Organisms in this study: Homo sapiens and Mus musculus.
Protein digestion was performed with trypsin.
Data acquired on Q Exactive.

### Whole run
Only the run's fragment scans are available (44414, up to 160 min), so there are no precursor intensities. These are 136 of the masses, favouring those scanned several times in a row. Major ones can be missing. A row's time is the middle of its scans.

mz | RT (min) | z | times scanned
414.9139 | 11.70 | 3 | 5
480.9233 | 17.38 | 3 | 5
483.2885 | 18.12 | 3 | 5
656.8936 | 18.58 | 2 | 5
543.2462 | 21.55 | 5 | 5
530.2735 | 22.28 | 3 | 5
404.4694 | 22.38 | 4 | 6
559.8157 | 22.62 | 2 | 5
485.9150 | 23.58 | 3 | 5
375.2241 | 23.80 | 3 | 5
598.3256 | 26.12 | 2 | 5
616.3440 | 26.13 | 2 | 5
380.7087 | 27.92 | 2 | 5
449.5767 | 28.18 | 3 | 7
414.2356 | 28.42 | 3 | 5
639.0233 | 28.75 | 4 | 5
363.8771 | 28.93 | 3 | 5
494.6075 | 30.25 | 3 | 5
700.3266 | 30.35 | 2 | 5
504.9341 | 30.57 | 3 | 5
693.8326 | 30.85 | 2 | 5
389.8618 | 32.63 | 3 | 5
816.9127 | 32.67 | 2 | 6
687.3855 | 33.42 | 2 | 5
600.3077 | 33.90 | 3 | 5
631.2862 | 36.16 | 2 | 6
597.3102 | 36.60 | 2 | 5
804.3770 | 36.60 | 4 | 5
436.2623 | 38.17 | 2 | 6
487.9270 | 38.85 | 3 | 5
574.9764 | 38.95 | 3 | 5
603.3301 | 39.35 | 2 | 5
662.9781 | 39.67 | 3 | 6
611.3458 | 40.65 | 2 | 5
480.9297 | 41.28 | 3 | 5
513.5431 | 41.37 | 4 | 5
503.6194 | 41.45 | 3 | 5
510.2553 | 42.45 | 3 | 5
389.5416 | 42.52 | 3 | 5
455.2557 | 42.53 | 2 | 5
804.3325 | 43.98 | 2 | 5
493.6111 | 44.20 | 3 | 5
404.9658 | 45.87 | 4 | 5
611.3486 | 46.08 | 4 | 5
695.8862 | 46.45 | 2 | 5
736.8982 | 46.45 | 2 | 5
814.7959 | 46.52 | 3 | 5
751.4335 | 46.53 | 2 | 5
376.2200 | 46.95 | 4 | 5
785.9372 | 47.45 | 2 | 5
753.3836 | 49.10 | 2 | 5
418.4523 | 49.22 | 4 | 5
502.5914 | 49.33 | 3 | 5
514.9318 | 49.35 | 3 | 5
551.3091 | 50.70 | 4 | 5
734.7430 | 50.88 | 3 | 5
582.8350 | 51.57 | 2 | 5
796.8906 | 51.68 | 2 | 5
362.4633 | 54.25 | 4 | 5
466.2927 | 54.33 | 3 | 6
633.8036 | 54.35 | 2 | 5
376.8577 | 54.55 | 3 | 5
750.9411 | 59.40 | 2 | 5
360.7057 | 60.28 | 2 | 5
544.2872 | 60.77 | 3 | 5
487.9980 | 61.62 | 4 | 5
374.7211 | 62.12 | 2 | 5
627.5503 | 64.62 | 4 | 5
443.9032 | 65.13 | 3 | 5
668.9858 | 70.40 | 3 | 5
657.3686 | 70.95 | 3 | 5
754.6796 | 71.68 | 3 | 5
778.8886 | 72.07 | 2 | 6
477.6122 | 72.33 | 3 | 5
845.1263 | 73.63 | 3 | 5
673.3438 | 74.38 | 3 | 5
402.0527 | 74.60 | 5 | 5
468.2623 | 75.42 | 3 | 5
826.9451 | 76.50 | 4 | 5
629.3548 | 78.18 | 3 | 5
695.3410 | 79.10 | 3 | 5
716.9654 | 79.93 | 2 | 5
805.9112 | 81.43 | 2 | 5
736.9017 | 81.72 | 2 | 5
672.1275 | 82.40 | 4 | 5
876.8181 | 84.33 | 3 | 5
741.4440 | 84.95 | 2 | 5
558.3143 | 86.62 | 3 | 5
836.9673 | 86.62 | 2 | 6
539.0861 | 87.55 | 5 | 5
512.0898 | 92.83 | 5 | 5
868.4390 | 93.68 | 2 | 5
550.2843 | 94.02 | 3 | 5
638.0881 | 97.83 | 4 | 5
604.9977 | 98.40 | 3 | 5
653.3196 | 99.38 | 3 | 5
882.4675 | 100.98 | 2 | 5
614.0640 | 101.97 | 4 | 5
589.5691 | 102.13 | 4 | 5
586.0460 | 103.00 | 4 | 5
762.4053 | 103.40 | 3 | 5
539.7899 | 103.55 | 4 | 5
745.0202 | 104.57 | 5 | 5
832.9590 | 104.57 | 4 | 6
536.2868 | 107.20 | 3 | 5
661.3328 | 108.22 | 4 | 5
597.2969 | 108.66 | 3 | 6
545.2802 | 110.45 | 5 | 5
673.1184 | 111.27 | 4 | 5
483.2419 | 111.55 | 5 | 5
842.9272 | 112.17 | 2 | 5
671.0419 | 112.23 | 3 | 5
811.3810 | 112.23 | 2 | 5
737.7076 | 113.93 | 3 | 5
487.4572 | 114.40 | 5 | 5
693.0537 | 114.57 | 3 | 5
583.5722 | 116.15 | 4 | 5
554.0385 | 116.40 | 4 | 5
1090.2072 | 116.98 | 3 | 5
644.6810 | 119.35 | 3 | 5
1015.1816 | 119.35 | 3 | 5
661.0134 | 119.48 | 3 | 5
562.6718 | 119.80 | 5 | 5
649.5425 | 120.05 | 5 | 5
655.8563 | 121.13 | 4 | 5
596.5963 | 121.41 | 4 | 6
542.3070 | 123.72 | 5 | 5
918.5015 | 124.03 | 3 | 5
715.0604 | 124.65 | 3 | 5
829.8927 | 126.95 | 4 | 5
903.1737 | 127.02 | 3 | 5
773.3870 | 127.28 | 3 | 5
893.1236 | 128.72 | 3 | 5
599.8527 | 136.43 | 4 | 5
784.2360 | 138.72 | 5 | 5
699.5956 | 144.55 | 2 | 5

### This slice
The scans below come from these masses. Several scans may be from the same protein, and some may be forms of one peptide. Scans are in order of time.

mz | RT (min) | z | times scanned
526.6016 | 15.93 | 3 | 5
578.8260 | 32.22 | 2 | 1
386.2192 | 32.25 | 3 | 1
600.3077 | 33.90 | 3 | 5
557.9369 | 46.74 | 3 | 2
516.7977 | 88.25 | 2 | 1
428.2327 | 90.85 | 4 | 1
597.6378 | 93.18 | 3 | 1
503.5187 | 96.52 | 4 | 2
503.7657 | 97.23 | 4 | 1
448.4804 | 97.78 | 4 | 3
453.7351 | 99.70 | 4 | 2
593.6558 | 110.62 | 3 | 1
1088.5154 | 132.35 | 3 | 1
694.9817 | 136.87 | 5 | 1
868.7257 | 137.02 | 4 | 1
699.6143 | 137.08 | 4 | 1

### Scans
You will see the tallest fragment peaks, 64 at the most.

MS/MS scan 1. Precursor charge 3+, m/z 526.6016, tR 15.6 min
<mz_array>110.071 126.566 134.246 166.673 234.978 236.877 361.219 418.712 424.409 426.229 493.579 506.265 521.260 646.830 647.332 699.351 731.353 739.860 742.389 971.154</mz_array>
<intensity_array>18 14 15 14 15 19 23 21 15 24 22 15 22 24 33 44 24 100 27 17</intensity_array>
Sequence: VGEARTQHGGSHVSR, probability 90%
Protein: Small ribosomal subunit protein mS23 (MRPS23, Q9Y3D9)
Matched peaks:
mz,ion
110.071,imm(H)
361.219,y3
418.712,y8++
493.579,y14+++
646.830,y12++
647.332,y12++ iso1
699.351,y7
731.353,y14-NH3++
739.860,y14++
742.389,b7

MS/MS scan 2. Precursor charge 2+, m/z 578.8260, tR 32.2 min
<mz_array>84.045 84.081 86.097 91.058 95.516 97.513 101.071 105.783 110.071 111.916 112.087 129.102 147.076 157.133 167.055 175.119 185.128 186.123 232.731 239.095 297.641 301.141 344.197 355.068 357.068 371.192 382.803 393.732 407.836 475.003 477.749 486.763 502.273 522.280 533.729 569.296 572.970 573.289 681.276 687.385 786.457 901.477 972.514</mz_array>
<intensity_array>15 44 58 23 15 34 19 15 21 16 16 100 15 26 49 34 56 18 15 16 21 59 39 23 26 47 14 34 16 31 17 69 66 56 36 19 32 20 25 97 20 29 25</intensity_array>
Sequence: LAADVGKGAAQR, probability 99%
Protein: ADP/ATP translocase 1 (SLC25A4, P12235)
Matched peaks:
mz,ion
84.045,imm(Q-NH3)
84.081,imm(K-NH3)
86.097,imm(L/I)
101.071,imm(Q)
112.087,imm(R-NH3)
157.133,a2
175.119,y1
185.128,b2
186.123,int GK
344.197,y7++
371.192,b4
393.732,y8++
486.763,y10++
502.273,y5
522.280,y11++
687.385,y7
786.457,y8
901.477,y9
972.514,y10

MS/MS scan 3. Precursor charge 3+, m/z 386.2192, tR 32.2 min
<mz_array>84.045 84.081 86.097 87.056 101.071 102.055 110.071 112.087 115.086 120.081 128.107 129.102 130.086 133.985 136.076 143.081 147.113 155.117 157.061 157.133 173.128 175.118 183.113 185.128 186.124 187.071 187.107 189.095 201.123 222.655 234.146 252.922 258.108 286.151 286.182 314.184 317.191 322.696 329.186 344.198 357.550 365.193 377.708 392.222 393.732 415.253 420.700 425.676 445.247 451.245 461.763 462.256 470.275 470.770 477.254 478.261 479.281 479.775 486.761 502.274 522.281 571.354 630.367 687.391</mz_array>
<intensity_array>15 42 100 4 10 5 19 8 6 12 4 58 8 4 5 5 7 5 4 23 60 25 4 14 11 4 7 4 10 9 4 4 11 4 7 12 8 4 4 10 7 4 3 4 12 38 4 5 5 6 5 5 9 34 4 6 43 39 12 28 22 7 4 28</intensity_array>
The same neutral mass as scan 2, at another charge and at about the same time. The peaks in common include scan 2's b2, y1, y5, y7, y7++, y8++, y10++ and y11++.
Sequence: LAADVGKGAAQR, probability 99%
Protein: ADP/ATP translocase 1 (SLC25A4, P12235)
Matched peaks:
mz,ion
84.045,imm(Q-NH3)
84.081,imm(K-NH3)
86.097,imm(L/I)
101.071,imm(Q)
112.087,imm(R-NH3)
157.133,a2
175.118,y1
185.128,b2
258.108,int AAD
286.151,y2-NH3
314.184,int GKGA
344.198,y7++
392.222,b9++
393.732,y8++
445.247,y4
451.245,y9++
486.761,y10++
502.274,y5
522.281,y11++
630.367,y6
687.391,y7

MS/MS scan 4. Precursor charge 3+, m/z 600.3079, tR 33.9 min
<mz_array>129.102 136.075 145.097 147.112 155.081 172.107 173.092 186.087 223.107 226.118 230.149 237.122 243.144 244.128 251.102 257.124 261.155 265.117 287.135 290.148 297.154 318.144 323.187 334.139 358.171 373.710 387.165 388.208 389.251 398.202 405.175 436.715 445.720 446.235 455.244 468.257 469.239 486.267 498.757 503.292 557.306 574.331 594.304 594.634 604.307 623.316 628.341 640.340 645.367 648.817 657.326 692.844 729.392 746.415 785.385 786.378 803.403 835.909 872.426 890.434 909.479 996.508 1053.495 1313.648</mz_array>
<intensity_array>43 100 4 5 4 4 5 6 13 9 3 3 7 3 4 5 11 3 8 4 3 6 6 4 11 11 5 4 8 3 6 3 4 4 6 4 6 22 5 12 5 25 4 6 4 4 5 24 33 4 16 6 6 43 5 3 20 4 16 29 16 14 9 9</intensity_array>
Sequence: KTGQAPGYSYTAANKNK, probability 99%
Protein: Cytochrome c (CYCS, P99999)
Matched peaks:
mz,ion
129.102,y1-H2O
136.075,imm(Y)
145.097,int TA-CO
147.112,y1
155.081,int PG
173.092,int TA
186.087,int GQ
223.107,int YS-CO
226.118,int APG
230.149,b2
237.122,int YT-CO
243.144,y2-H2O
244.128,y2-NH3
251.102,int YS
257.124,int GQA
261.155,y2
265.117,int YT
287.135,int TGQ
297.154,int QAP
318.144,int PGY
323.187,y6++
358.171,int TGQA
373.710,y7++
389.251,y3
398.202,b4-NH3
405.175,int PGYS
436.715,b9-H2O++
445.720,b9++
446.235,y8-H2O++
455.244,y8++
468.257,b5-H2O
469.239,b5-NH3
486.267,b5
498.757,y9++
503.292,y4
557.306,y5-NH3
574.331,y5
594.304,precursor-H2O+++
594.634,precursor-NH3+++
623.316,b7-NH3
628.341,y6-NH3
640.340,b7
645.367,y6
648.817,b13++
657.326,y12++
692.844,y13++
729.392,y7-NH3
746.415,y7
785.385,y15++
786.378,b8-NH3
803.403,b8
835.909,y16++
872.426,b9-H2O
890.434,b9
909.479,y8
996.508,y9
1053.495,b10
1313.648,y12

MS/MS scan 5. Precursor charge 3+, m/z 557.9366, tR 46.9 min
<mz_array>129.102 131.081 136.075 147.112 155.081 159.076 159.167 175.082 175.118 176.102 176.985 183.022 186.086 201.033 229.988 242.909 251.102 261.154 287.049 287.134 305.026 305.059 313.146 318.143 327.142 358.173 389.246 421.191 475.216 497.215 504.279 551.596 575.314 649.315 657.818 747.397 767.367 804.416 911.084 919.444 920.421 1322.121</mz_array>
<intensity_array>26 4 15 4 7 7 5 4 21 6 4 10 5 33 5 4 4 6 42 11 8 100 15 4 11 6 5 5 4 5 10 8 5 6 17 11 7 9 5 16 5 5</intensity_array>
Relative to scan 4, the neutral mass is about 127.11 Da lighter. The peaks in common include that scan's y1, y2 and y3.
Sequence: TGQAPGYSYTAAN[+0.9840]KNK, probability 98%
Protein: Cytochrome c (CYCS, P99999)
Matched peaks:
mz,ion
129.102,y1-H2O
131.081,y2++
136.075,imm(Y)
147.112,y1
159.076,b2
261.154,y2
287.134,b3
318.143,int PGY
358.173,b4
389.246,y3
504.279,y4
575.314,y5
649.315,y12-NH3++
657.818,y12++
747.397,y7

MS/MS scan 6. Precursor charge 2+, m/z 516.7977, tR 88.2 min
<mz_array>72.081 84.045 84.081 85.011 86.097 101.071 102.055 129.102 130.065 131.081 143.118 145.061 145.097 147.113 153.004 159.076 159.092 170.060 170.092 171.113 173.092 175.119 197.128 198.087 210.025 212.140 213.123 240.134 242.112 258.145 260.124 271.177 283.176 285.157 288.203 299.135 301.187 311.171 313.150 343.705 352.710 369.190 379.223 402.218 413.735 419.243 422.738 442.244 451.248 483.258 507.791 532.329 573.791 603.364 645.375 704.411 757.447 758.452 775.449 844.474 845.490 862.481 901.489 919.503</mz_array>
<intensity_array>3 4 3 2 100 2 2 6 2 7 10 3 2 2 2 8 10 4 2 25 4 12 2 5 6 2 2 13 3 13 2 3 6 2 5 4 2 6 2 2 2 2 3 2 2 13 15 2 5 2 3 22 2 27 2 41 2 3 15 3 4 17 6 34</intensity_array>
Sequence: LGSATALMIR, probability 99%
Protein: Small ribosomal subunit protein uS2m (MRPS2, Q9Y399)
Matched peaks:
mz,ion
86.097,imm(L/I)
131.081,int SA-CO
143.118,a2
145.061,int GS
145.097,int AT-CO
159.076,int SA
171.113,b2
173.092,int AT
175.119,y1
240.134,b3-H2O
242.112,int SAT-H2O
258.145,b3
260.124,int SAT
271.177,y2-NH3
288.203,y2
311.171,b4-H2O
343.705,y6-H2O++
352.710,y6++
379.223,y7-H2O++
402.218,y3-NH3
419.243,y3
422.738,y8-H2O++
451.248,y9-H2O++
483.258,b6-H2O
507.791,precursor-H2O++
532.329,y4
603.364,y5
704.411,y6
775.449,y7
844.474,y8-H2O
862.481,y8
901.489,y9-H2O
919.503,y9

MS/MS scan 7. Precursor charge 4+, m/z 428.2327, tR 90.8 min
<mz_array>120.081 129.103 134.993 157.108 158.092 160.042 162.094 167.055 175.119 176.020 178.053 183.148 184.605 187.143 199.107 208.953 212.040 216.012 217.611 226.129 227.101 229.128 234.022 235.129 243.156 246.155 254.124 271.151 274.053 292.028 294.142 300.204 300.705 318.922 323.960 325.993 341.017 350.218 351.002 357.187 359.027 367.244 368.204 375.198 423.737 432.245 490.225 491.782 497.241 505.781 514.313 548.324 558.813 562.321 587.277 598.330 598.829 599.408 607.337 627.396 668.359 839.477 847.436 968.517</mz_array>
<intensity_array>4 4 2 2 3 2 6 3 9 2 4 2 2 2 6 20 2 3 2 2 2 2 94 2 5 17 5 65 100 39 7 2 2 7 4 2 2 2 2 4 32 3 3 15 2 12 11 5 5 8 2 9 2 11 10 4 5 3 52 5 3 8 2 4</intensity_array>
Sequence: RNPEPLRFLPDEAR, probability 99%
Protein: NADH dehydrogenase [ubiquinone] 1 subunit C2 (NDUFC2, O95298) (or a close relative)
Matched peaks:
mz,ion
120.081,imm(F)
157.108,y1-H2O
158.092,y1-NH3
175.119,y1
184.605,b3++
199.107,int PE-CO
227.101,int PE
229.128,y2-NH3
243.156,a2
246.155,y2
254.124,b2-NH3
271.151,b2
294.142,y5++
357.187,y3-H2O
367.244,int PLR
368.204,b3
375.198,y3
432.245,b7++
490.225,y4
497.241,b4
505.781,b8++
514.313,int PLRF
558.813,y9++
562.321,b9++
587.277,y5
598.330,y10-H2O++
598.829,y10-NH3++
607.337,y10++
627.396,int PLRFL
668.359,b11++
847.436,y7

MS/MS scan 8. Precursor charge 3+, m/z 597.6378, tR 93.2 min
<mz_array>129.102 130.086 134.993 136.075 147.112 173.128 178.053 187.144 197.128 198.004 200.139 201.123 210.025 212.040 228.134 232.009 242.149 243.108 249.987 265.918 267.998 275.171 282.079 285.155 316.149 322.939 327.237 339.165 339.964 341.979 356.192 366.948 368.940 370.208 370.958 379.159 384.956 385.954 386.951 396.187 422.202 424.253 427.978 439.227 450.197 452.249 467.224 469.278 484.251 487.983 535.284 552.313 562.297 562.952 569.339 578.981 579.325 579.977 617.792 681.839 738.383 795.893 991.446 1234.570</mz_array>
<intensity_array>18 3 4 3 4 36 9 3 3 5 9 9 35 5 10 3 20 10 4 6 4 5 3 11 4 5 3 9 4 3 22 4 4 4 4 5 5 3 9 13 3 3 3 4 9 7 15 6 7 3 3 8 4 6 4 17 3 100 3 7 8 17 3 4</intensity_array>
Sequence: ISDLTTNLAEEEEKAK, probability 90%
Protein: Myosin-11 (MYH11, P35749)
Matched peaks:
mz,ion
129.102,y1-H2O
130.086,y1-NH3
147.112,y1
173.128,a2
200.139,y2-H2O
201.123,b2
316.149,b3
467.224,y8++
681.839,y12++
738.383,y13++
795.893,y14++

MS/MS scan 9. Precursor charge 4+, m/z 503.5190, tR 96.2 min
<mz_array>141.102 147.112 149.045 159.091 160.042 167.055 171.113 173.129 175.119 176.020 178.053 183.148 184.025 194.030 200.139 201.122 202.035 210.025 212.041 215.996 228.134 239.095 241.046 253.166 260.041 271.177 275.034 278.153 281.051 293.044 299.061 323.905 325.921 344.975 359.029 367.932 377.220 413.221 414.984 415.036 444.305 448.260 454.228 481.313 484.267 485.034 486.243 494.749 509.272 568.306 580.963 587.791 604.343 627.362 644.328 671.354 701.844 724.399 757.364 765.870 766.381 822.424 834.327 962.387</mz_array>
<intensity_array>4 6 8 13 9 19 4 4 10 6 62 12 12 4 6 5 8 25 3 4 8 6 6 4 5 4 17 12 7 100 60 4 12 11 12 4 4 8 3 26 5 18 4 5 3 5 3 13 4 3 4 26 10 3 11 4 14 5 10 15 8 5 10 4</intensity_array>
Sequence: AKAPIQDIWYHEDRIR, probability 99%
Protein: Small ribosomal subunit protein mS23 (MRPS23, Q9Y3D9)
Matched peaks:
mz,ion
159.091,imm(W)
175.119,y1
200.139,b2
253.166,b3-H2O
271.177,b3
413.221,y6++
444.305,y3
454.228,int PIQD
481.313,b5
486.243,y7-NH3++
494.749,y7++
580.963,y13+++
587.791,y8++
644.328,y9++
671.354,y5-NH3
701.844,y10++
724.399,b7
757.364,y11-NH3++
765.870,y11++
822.424,y12++

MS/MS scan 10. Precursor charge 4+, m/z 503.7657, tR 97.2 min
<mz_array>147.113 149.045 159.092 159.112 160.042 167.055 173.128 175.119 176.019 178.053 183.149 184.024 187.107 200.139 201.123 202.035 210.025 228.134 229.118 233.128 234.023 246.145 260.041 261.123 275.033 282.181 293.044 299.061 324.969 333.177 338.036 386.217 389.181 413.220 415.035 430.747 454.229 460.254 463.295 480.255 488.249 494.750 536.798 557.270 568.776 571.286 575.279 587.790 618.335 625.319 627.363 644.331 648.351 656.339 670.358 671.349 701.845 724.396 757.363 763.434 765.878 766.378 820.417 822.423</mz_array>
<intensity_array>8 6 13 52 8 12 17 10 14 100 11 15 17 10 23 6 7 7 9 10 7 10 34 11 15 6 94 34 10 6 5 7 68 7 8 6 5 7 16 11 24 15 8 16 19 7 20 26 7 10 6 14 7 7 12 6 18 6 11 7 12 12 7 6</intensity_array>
Sequence: AKAPIQDIWYHEDRIR as its M+1 isotope, probability 85%; else something unlisted, probability 15%
Protein: Small ribosomal subunit protein mS23 (MRPS23, Q9Y3D9)
Matched peaks:
mz,ion
159.092,imm(W)
175.119,y1
200.139,b2
282.181,int API
413.220,y6++
454.229,int PIQD
494.750,y7++
587.790,y8++
644.331,y9++
670.358,y5-H2O
671.349,y5-NH3
701.845,y10++
724.396,b7
757.363,y11-NH3++
765.878,y11++
766.378,y11++ iso1
822.423,y12++

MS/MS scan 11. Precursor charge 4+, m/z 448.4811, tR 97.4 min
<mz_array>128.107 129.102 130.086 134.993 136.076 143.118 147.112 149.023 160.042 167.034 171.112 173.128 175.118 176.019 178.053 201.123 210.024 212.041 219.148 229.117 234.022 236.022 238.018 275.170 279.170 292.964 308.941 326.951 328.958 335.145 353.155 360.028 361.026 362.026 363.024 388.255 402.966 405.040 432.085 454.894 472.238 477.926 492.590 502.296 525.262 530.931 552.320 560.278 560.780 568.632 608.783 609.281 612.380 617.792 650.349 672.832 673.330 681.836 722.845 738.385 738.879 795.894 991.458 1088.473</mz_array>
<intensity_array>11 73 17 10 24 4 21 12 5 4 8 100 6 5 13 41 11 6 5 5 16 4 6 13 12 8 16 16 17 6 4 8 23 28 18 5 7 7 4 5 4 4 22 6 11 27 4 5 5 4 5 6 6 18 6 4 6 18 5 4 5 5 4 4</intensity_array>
The same neutral mass as scan 8, at another charge, but 4 min later. Recurring here: scan 8's b2, y1, y12++, y13++ and y14++.
Sequence: ISDLTTNLAEEEEKAK, probability 85%; else something unlisted, probability 15%
Protein: Myosin-11 (MYH11, P35749)
Matched peaks:
mz,ion
129.102,y1-H2O
130.086,y1-NH3
147.112,y1
173.128,a2
201.123,b2
454.894,y12+++
492.590,y13+++
530.931,y14+++
672.832,y12-H2O++
673.330,y12-NH3++
681.836,y12++
738.385,y13++
795.894,y14++

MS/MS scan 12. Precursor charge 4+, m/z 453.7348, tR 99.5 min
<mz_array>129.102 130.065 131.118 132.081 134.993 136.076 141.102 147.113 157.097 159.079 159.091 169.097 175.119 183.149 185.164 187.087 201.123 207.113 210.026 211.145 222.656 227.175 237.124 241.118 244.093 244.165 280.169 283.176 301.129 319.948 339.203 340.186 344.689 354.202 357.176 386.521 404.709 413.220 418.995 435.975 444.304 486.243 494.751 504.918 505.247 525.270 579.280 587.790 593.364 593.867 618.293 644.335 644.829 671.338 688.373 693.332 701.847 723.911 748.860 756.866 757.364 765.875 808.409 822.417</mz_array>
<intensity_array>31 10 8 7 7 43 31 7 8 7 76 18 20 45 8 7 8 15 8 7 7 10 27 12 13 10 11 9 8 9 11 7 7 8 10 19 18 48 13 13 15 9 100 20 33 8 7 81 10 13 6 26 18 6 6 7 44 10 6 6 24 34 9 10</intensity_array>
Against scan 9, the neutral mass is about 199.14 Da lighter. Recurring here: scan 9's y3, y6++, y7++, y8++, y9++, y10++, y11++ and y12++. Shifted by that mass: that scan's b7 to 525.270 (b5 here).
Sequence: APIQDIWYHEDRIR, probability 99%
Protein: Small ribosomal subunit protein mS23 (MRPS23, Q9Y3D9)
Matched peaks:
mz,ion
136.076,imm(Y)
141.102,a2
159.091,imm(W)
169.097,b2
175.119,y1
183.149,int PI-CO
211.145,int PI
222.656,y3++
244.093,int QD
280.169,y4++
301.129,int YH
339.203,int PIQ
344.689,y5++
357.176,int IQD
404.709,y6-NH3++
413.220,y6++
435.975,y13++++
444.304,y3
494.751,y7++
525.270,b5
579.280,y8-NH3++
587.790,y8++
618.293,b10-H2O++
644.335,y9++
688.373,y5
693.332,y10-NH3++
701.847,y10++
756.866,y11-H2O++
757.364,y11-NH3++
765.875,y11++
808.409,y6-NH3
822.417,y12++

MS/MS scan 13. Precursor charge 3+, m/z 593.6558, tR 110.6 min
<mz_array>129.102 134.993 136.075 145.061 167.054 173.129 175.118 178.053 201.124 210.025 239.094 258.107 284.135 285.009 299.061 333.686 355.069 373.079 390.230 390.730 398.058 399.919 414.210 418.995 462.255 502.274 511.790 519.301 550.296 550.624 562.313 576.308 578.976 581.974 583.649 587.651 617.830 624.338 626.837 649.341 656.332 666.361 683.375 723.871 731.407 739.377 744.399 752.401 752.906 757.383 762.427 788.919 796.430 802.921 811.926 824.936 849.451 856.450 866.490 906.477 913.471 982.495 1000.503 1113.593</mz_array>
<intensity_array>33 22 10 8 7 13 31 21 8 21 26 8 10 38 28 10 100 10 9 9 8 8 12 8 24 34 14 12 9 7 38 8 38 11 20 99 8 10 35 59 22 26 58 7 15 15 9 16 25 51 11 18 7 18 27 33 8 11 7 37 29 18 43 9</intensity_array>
Sequence: [+42.0106]-AGSRLETVGSIFSRTR, probability 99%
Protein: Small ribosomal subunit protein mS23 (MRPS23, Q9Y3D9)
Matched peaks:
mz,ion
145.061,int GS
173.129,int TV-CO
175.118,y1
201.124,int TV
258.107,b3
333.686,y5++
390.230,y6++
414.210,b4
462.255,y8++
502.274,y4-NH3
511.790,y9++
519.301,y4
562.313,y10++
587.651,precursor-H2O+++
617.830,y11-H2O++
626.837,y11++
649.341,y5-NH3
656.332,b6
666.361,y5
683.375,y12++
739.377,b7-H2O
752.401,b14++
752.906,y13-NH3++
757.383,b7
762.427,y6-NH3
796.430,y14-NH3++
802.921,b15++
824.936,y15-NH3++
849.451,y7-NH3
856.450,b8
866.490,y7
906.477,y8-NH3
913.471,b9
982.495,b10-H2O
1000.503,b10
1113.593,b11

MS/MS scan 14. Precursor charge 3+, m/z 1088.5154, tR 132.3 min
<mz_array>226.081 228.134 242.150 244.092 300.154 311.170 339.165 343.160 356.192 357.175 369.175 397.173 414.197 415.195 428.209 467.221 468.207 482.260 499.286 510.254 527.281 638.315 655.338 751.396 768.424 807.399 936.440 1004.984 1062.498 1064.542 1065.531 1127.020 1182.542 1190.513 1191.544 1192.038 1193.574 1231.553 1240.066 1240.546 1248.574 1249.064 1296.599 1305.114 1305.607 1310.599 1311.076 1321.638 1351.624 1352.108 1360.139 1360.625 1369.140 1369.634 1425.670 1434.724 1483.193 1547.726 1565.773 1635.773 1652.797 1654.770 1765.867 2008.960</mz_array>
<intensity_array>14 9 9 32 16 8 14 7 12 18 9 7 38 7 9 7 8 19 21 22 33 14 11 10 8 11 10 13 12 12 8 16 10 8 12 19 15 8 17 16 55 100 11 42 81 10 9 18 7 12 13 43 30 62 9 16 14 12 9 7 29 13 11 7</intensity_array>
Sequence: AVENIQINEEDNEISMLQEKEREFQEV, probability 99%
Protein: Kit ligand (KITLG, P21583)
Matched peaks:
mz,ion
226.081,int EN-H2O
228.134,int NI
242.150,int IQ
244.092,int EN
300.154,b3
343.160,int VEN
356.192,int NIQ
357.175,y3-H2O
397.173,b4-NH3
414.197,b4
415.195,int ERE
499.286,a5
510.254,b5-NH3
527.281,b5
638.315,b6-NH3
655.338,b6
751.396,b7-NH3
768.424,b7
807.399,y6
936.440,y7
1004.984,y16++
1062.498,y17++
1064.542,y8
1127.020,y18++
1182.542,y19-H2O++
1191.544,y19++
1192.038,y19++ iso1
1193.574,y9
1240.066,y20-NH3++
1248.574,y20++
1296.599,y21-NH3++
1305.114,y21++
1305.607,y21++ iso1
1321.638,y10
1351.624,b12-H2O
1360.139,y22-H2O++
1360.625,y22-NH3++
1369.140,y22++
1369.634,b12
1425.670,y23++
1434.724,y11
1547.726,y12-H2O
1565.773,y12
1635.773,y13-NH3
1652.797,y13
1765.867,y14
2008.960,y16

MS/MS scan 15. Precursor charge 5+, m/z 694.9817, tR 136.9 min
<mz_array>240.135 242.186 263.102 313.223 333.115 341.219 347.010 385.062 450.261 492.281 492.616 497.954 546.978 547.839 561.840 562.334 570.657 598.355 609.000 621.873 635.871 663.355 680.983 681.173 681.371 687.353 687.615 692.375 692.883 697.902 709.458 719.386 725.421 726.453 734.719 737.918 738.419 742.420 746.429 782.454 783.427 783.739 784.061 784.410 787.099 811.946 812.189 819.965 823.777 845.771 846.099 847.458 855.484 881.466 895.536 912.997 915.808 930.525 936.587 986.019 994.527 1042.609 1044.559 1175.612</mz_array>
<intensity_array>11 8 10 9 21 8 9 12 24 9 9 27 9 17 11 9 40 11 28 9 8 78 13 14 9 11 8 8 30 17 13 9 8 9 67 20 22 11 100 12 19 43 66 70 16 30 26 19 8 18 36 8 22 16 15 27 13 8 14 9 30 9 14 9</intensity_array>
Sequence: AGVLKEKPLWFDVYDAFPPLREPVFQRPR, probability 99%
Protein: Small ribosomal subunit protein mS23 (MRPS23, Q9Y3D9)
Matched peaks:
mz,ion
242.186,int LK
263.102,int FD
313.223,a4
341.219,b4
450.261,y7++
497.954,y12+++
546.978,y13+++
561.840,b10++
570.657,y14+++
598.355,b6
609.000,y15+++
663.355,y16+++
692.883,b12++
697.902,y11++
726.453,b7
734.719,y18+++
737.918,y12-NH3++
738.419,y12-NH3++ iso1
742.420,b13++
746.429,y12++
783.739,y19+++
819.965,y13++
845.771,y20+++
846.099,y20+++ iso1
855.484,y14++
881.466,b15++
912.997,y15++
915.808,y22+++
936.587,b9
986.019,y16-NH3++
994.527,y16++

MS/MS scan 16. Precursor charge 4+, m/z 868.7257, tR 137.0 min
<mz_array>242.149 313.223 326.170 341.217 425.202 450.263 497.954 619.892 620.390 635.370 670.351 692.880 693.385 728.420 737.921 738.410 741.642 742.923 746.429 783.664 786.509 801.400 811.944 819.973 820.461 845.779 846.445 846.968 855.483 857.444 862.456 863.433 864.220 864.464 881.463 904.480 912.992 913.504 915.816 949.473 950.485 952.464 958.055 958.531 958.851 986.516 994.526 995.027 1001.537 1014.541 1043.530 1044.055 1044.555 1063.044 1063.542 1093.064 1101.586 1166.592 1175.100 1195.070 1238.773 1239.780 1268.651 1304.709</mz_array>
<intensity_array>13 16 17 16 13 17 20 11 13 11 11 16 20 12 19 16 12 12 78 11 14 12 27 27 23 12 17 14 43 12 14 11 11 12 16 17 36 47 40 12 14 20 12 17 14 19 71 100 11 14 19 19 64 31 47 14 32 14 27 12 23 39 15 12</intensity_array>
Sequence: AGVLKEKPLWFDVYDAFPPLREPVFQRPR as its M+1 isotope, probability 99%
Protein: Small ribosomal subunit protein mS23 (MRPS23, Q9Y3D9)
Matched peaks:
mz,ion
313.223,a4
326.170,int EPV
341.217,b4
450.263,y7++
497.954,y12+++
635.370,b11++
692.880,b12++
693.385,b12++ iso1
737.921,y12-NH3++
746.429,y12++
819.973,y13++
845.779,y20+++
846.968,y14-NH3++
855.483,y14++
864.220,precursor-NH3++++
864.464,precursor-NH3++++ iso1
881.463,b15++
904.480,y15-NH3++
912.992,y15++
915.816,y22+++
958.531,y23+++
994.526,y16++
995.027,y16++ iso1
1001.537,y24+++
1044.055,y17++
1044.555,y17++ iso1
1093.064,y18-NH3++
1101.586,y18++
1166.592,y19-NH3++
1175.100,y19++

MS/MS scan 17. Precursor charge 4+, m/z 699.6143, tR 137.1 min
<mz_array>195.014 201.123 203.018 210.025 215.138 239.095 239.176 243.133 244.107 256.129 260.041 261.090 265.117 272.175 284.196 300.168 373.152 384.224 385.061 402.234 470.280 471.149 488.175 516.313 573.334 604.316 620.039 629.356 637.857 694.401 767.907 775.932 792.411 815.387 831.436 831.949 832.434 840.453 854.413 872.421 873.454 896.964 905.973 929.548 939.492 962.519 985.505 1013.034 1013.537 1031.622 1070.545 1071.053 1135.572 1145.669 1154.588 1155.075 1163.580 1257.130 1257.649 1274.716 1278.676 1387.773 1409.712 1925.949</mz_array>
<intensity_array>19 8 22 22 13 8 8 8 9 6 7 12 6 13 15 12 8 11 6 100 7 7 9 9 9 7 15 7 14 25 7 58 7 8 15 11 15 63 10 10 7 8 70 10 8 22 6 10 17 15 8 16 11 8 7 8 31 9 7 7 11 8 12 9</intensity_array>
Sequence: GIIWGEDTLMEYLENPKKYIPGTK, probability 99%
Protein: Cytochrome c (CYCS, P99999)
Matched peaks:
mz,ion
215.138,int TL
243.133,int LE
244.107,int WG
256.129,int PGT
261.090,int ME
272.175,int IW-CO
284.196,b3
300.168,int IW
373.152,int WGE
384.224,y4-H2O
402.234,y4
470.280,b4
488.175,int WGED
516.313,y9++
573.334,y10++
604.316,y15+++
629.356,y11-NH3++
637.857,y11++
694.401,y12++
775.932,y13++
831.436,y14-H2O++
831.949,y14-NH3++
840.453,y14++
854.413,b8-H2O
872.421,b8
896.964,y15-H2O++
905.973,y15++
962.519,y16++
985.505,b9
1013.034,y17++
1013.537,y17++ iso1
1031.622,y9
1070.545,y18++
1071.053,y18++ iso1
1145.669,y10
1154.588,y20-H2O++
1155.075,y20-NH3++
1163.580,y20++
1274.716,y11
1387.773,y12

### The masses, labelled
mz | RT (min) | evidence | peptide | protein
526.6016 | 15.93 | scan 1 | VGEARTQHGGSHVSR | MRPS23
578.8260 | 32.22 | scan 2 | LAADVGKGAAQR | SLC25A4
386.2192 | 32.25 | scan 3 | LAADVGKGAAQR | SLC25A4
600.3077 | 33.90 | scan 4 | KTGQAPGYSYTAANKNK | CYCS
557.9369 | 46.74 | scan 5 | TGQAPGYSYTAAN[+0.9840]KNK | CYCS
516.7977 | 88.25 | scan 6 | LGSATALMIR | MRPS2
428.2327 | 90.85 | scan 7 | RNPEPLRFLPDEAR | NDUFC2 (or a close relative)
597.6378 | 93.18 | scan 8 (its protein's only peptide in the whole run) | ISDLTTNLAEEEEKAK | MYH11 (rests on one peptide)
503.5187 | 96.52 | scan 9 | AKAPIQDIWYHEDRIR | MRPS23
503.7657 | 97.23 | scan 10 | AKAPIQDIWYHEDRIR as its M+1 isotope | MRPS23
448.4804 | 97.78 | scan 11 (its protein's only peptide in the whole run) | ISDLTTNLAEEEEKAK | MYH11 (rests on one peptide)
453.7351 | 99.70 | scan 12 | APIQDIWYHEDRIR | MRPS23
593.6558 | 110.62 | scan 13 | [+42.0106]-AGSRLETVGSIFSRTR | MRPS23
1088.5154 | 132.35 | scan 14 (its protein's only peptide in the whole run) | AVENIQINEEDNEISMLQEKEREFQEV | KITLG (rests on one peptide)
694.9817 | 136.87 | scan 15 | AGVLKEKPLWFDVYDAFPPLREPVFQRPR | MRPS23
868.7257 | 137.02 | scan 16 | AGVLKEKPLWFDVYDAFPPLREPVFQRPR as its M+1 isotope | MRPS23
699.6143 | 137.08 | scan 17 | GIIWGEDTLMEYLENPKKYIPGTK | CYCS

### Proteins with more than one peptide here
- Scans 1, 9, 10, 12, 13, 15 and 16: 5 peptides of Small ribosomal subunit protein mS23 (MRPS23, Q9Y3D9). These scans cover residues 2-17, 22-50, 56-71 and 135-149 of its 190 residues.
- Scans 4, 5 and 17: 3 peptides of Cytochrome c (CYCS, P99999). These scans cover residues 40-80 of its 105 residues.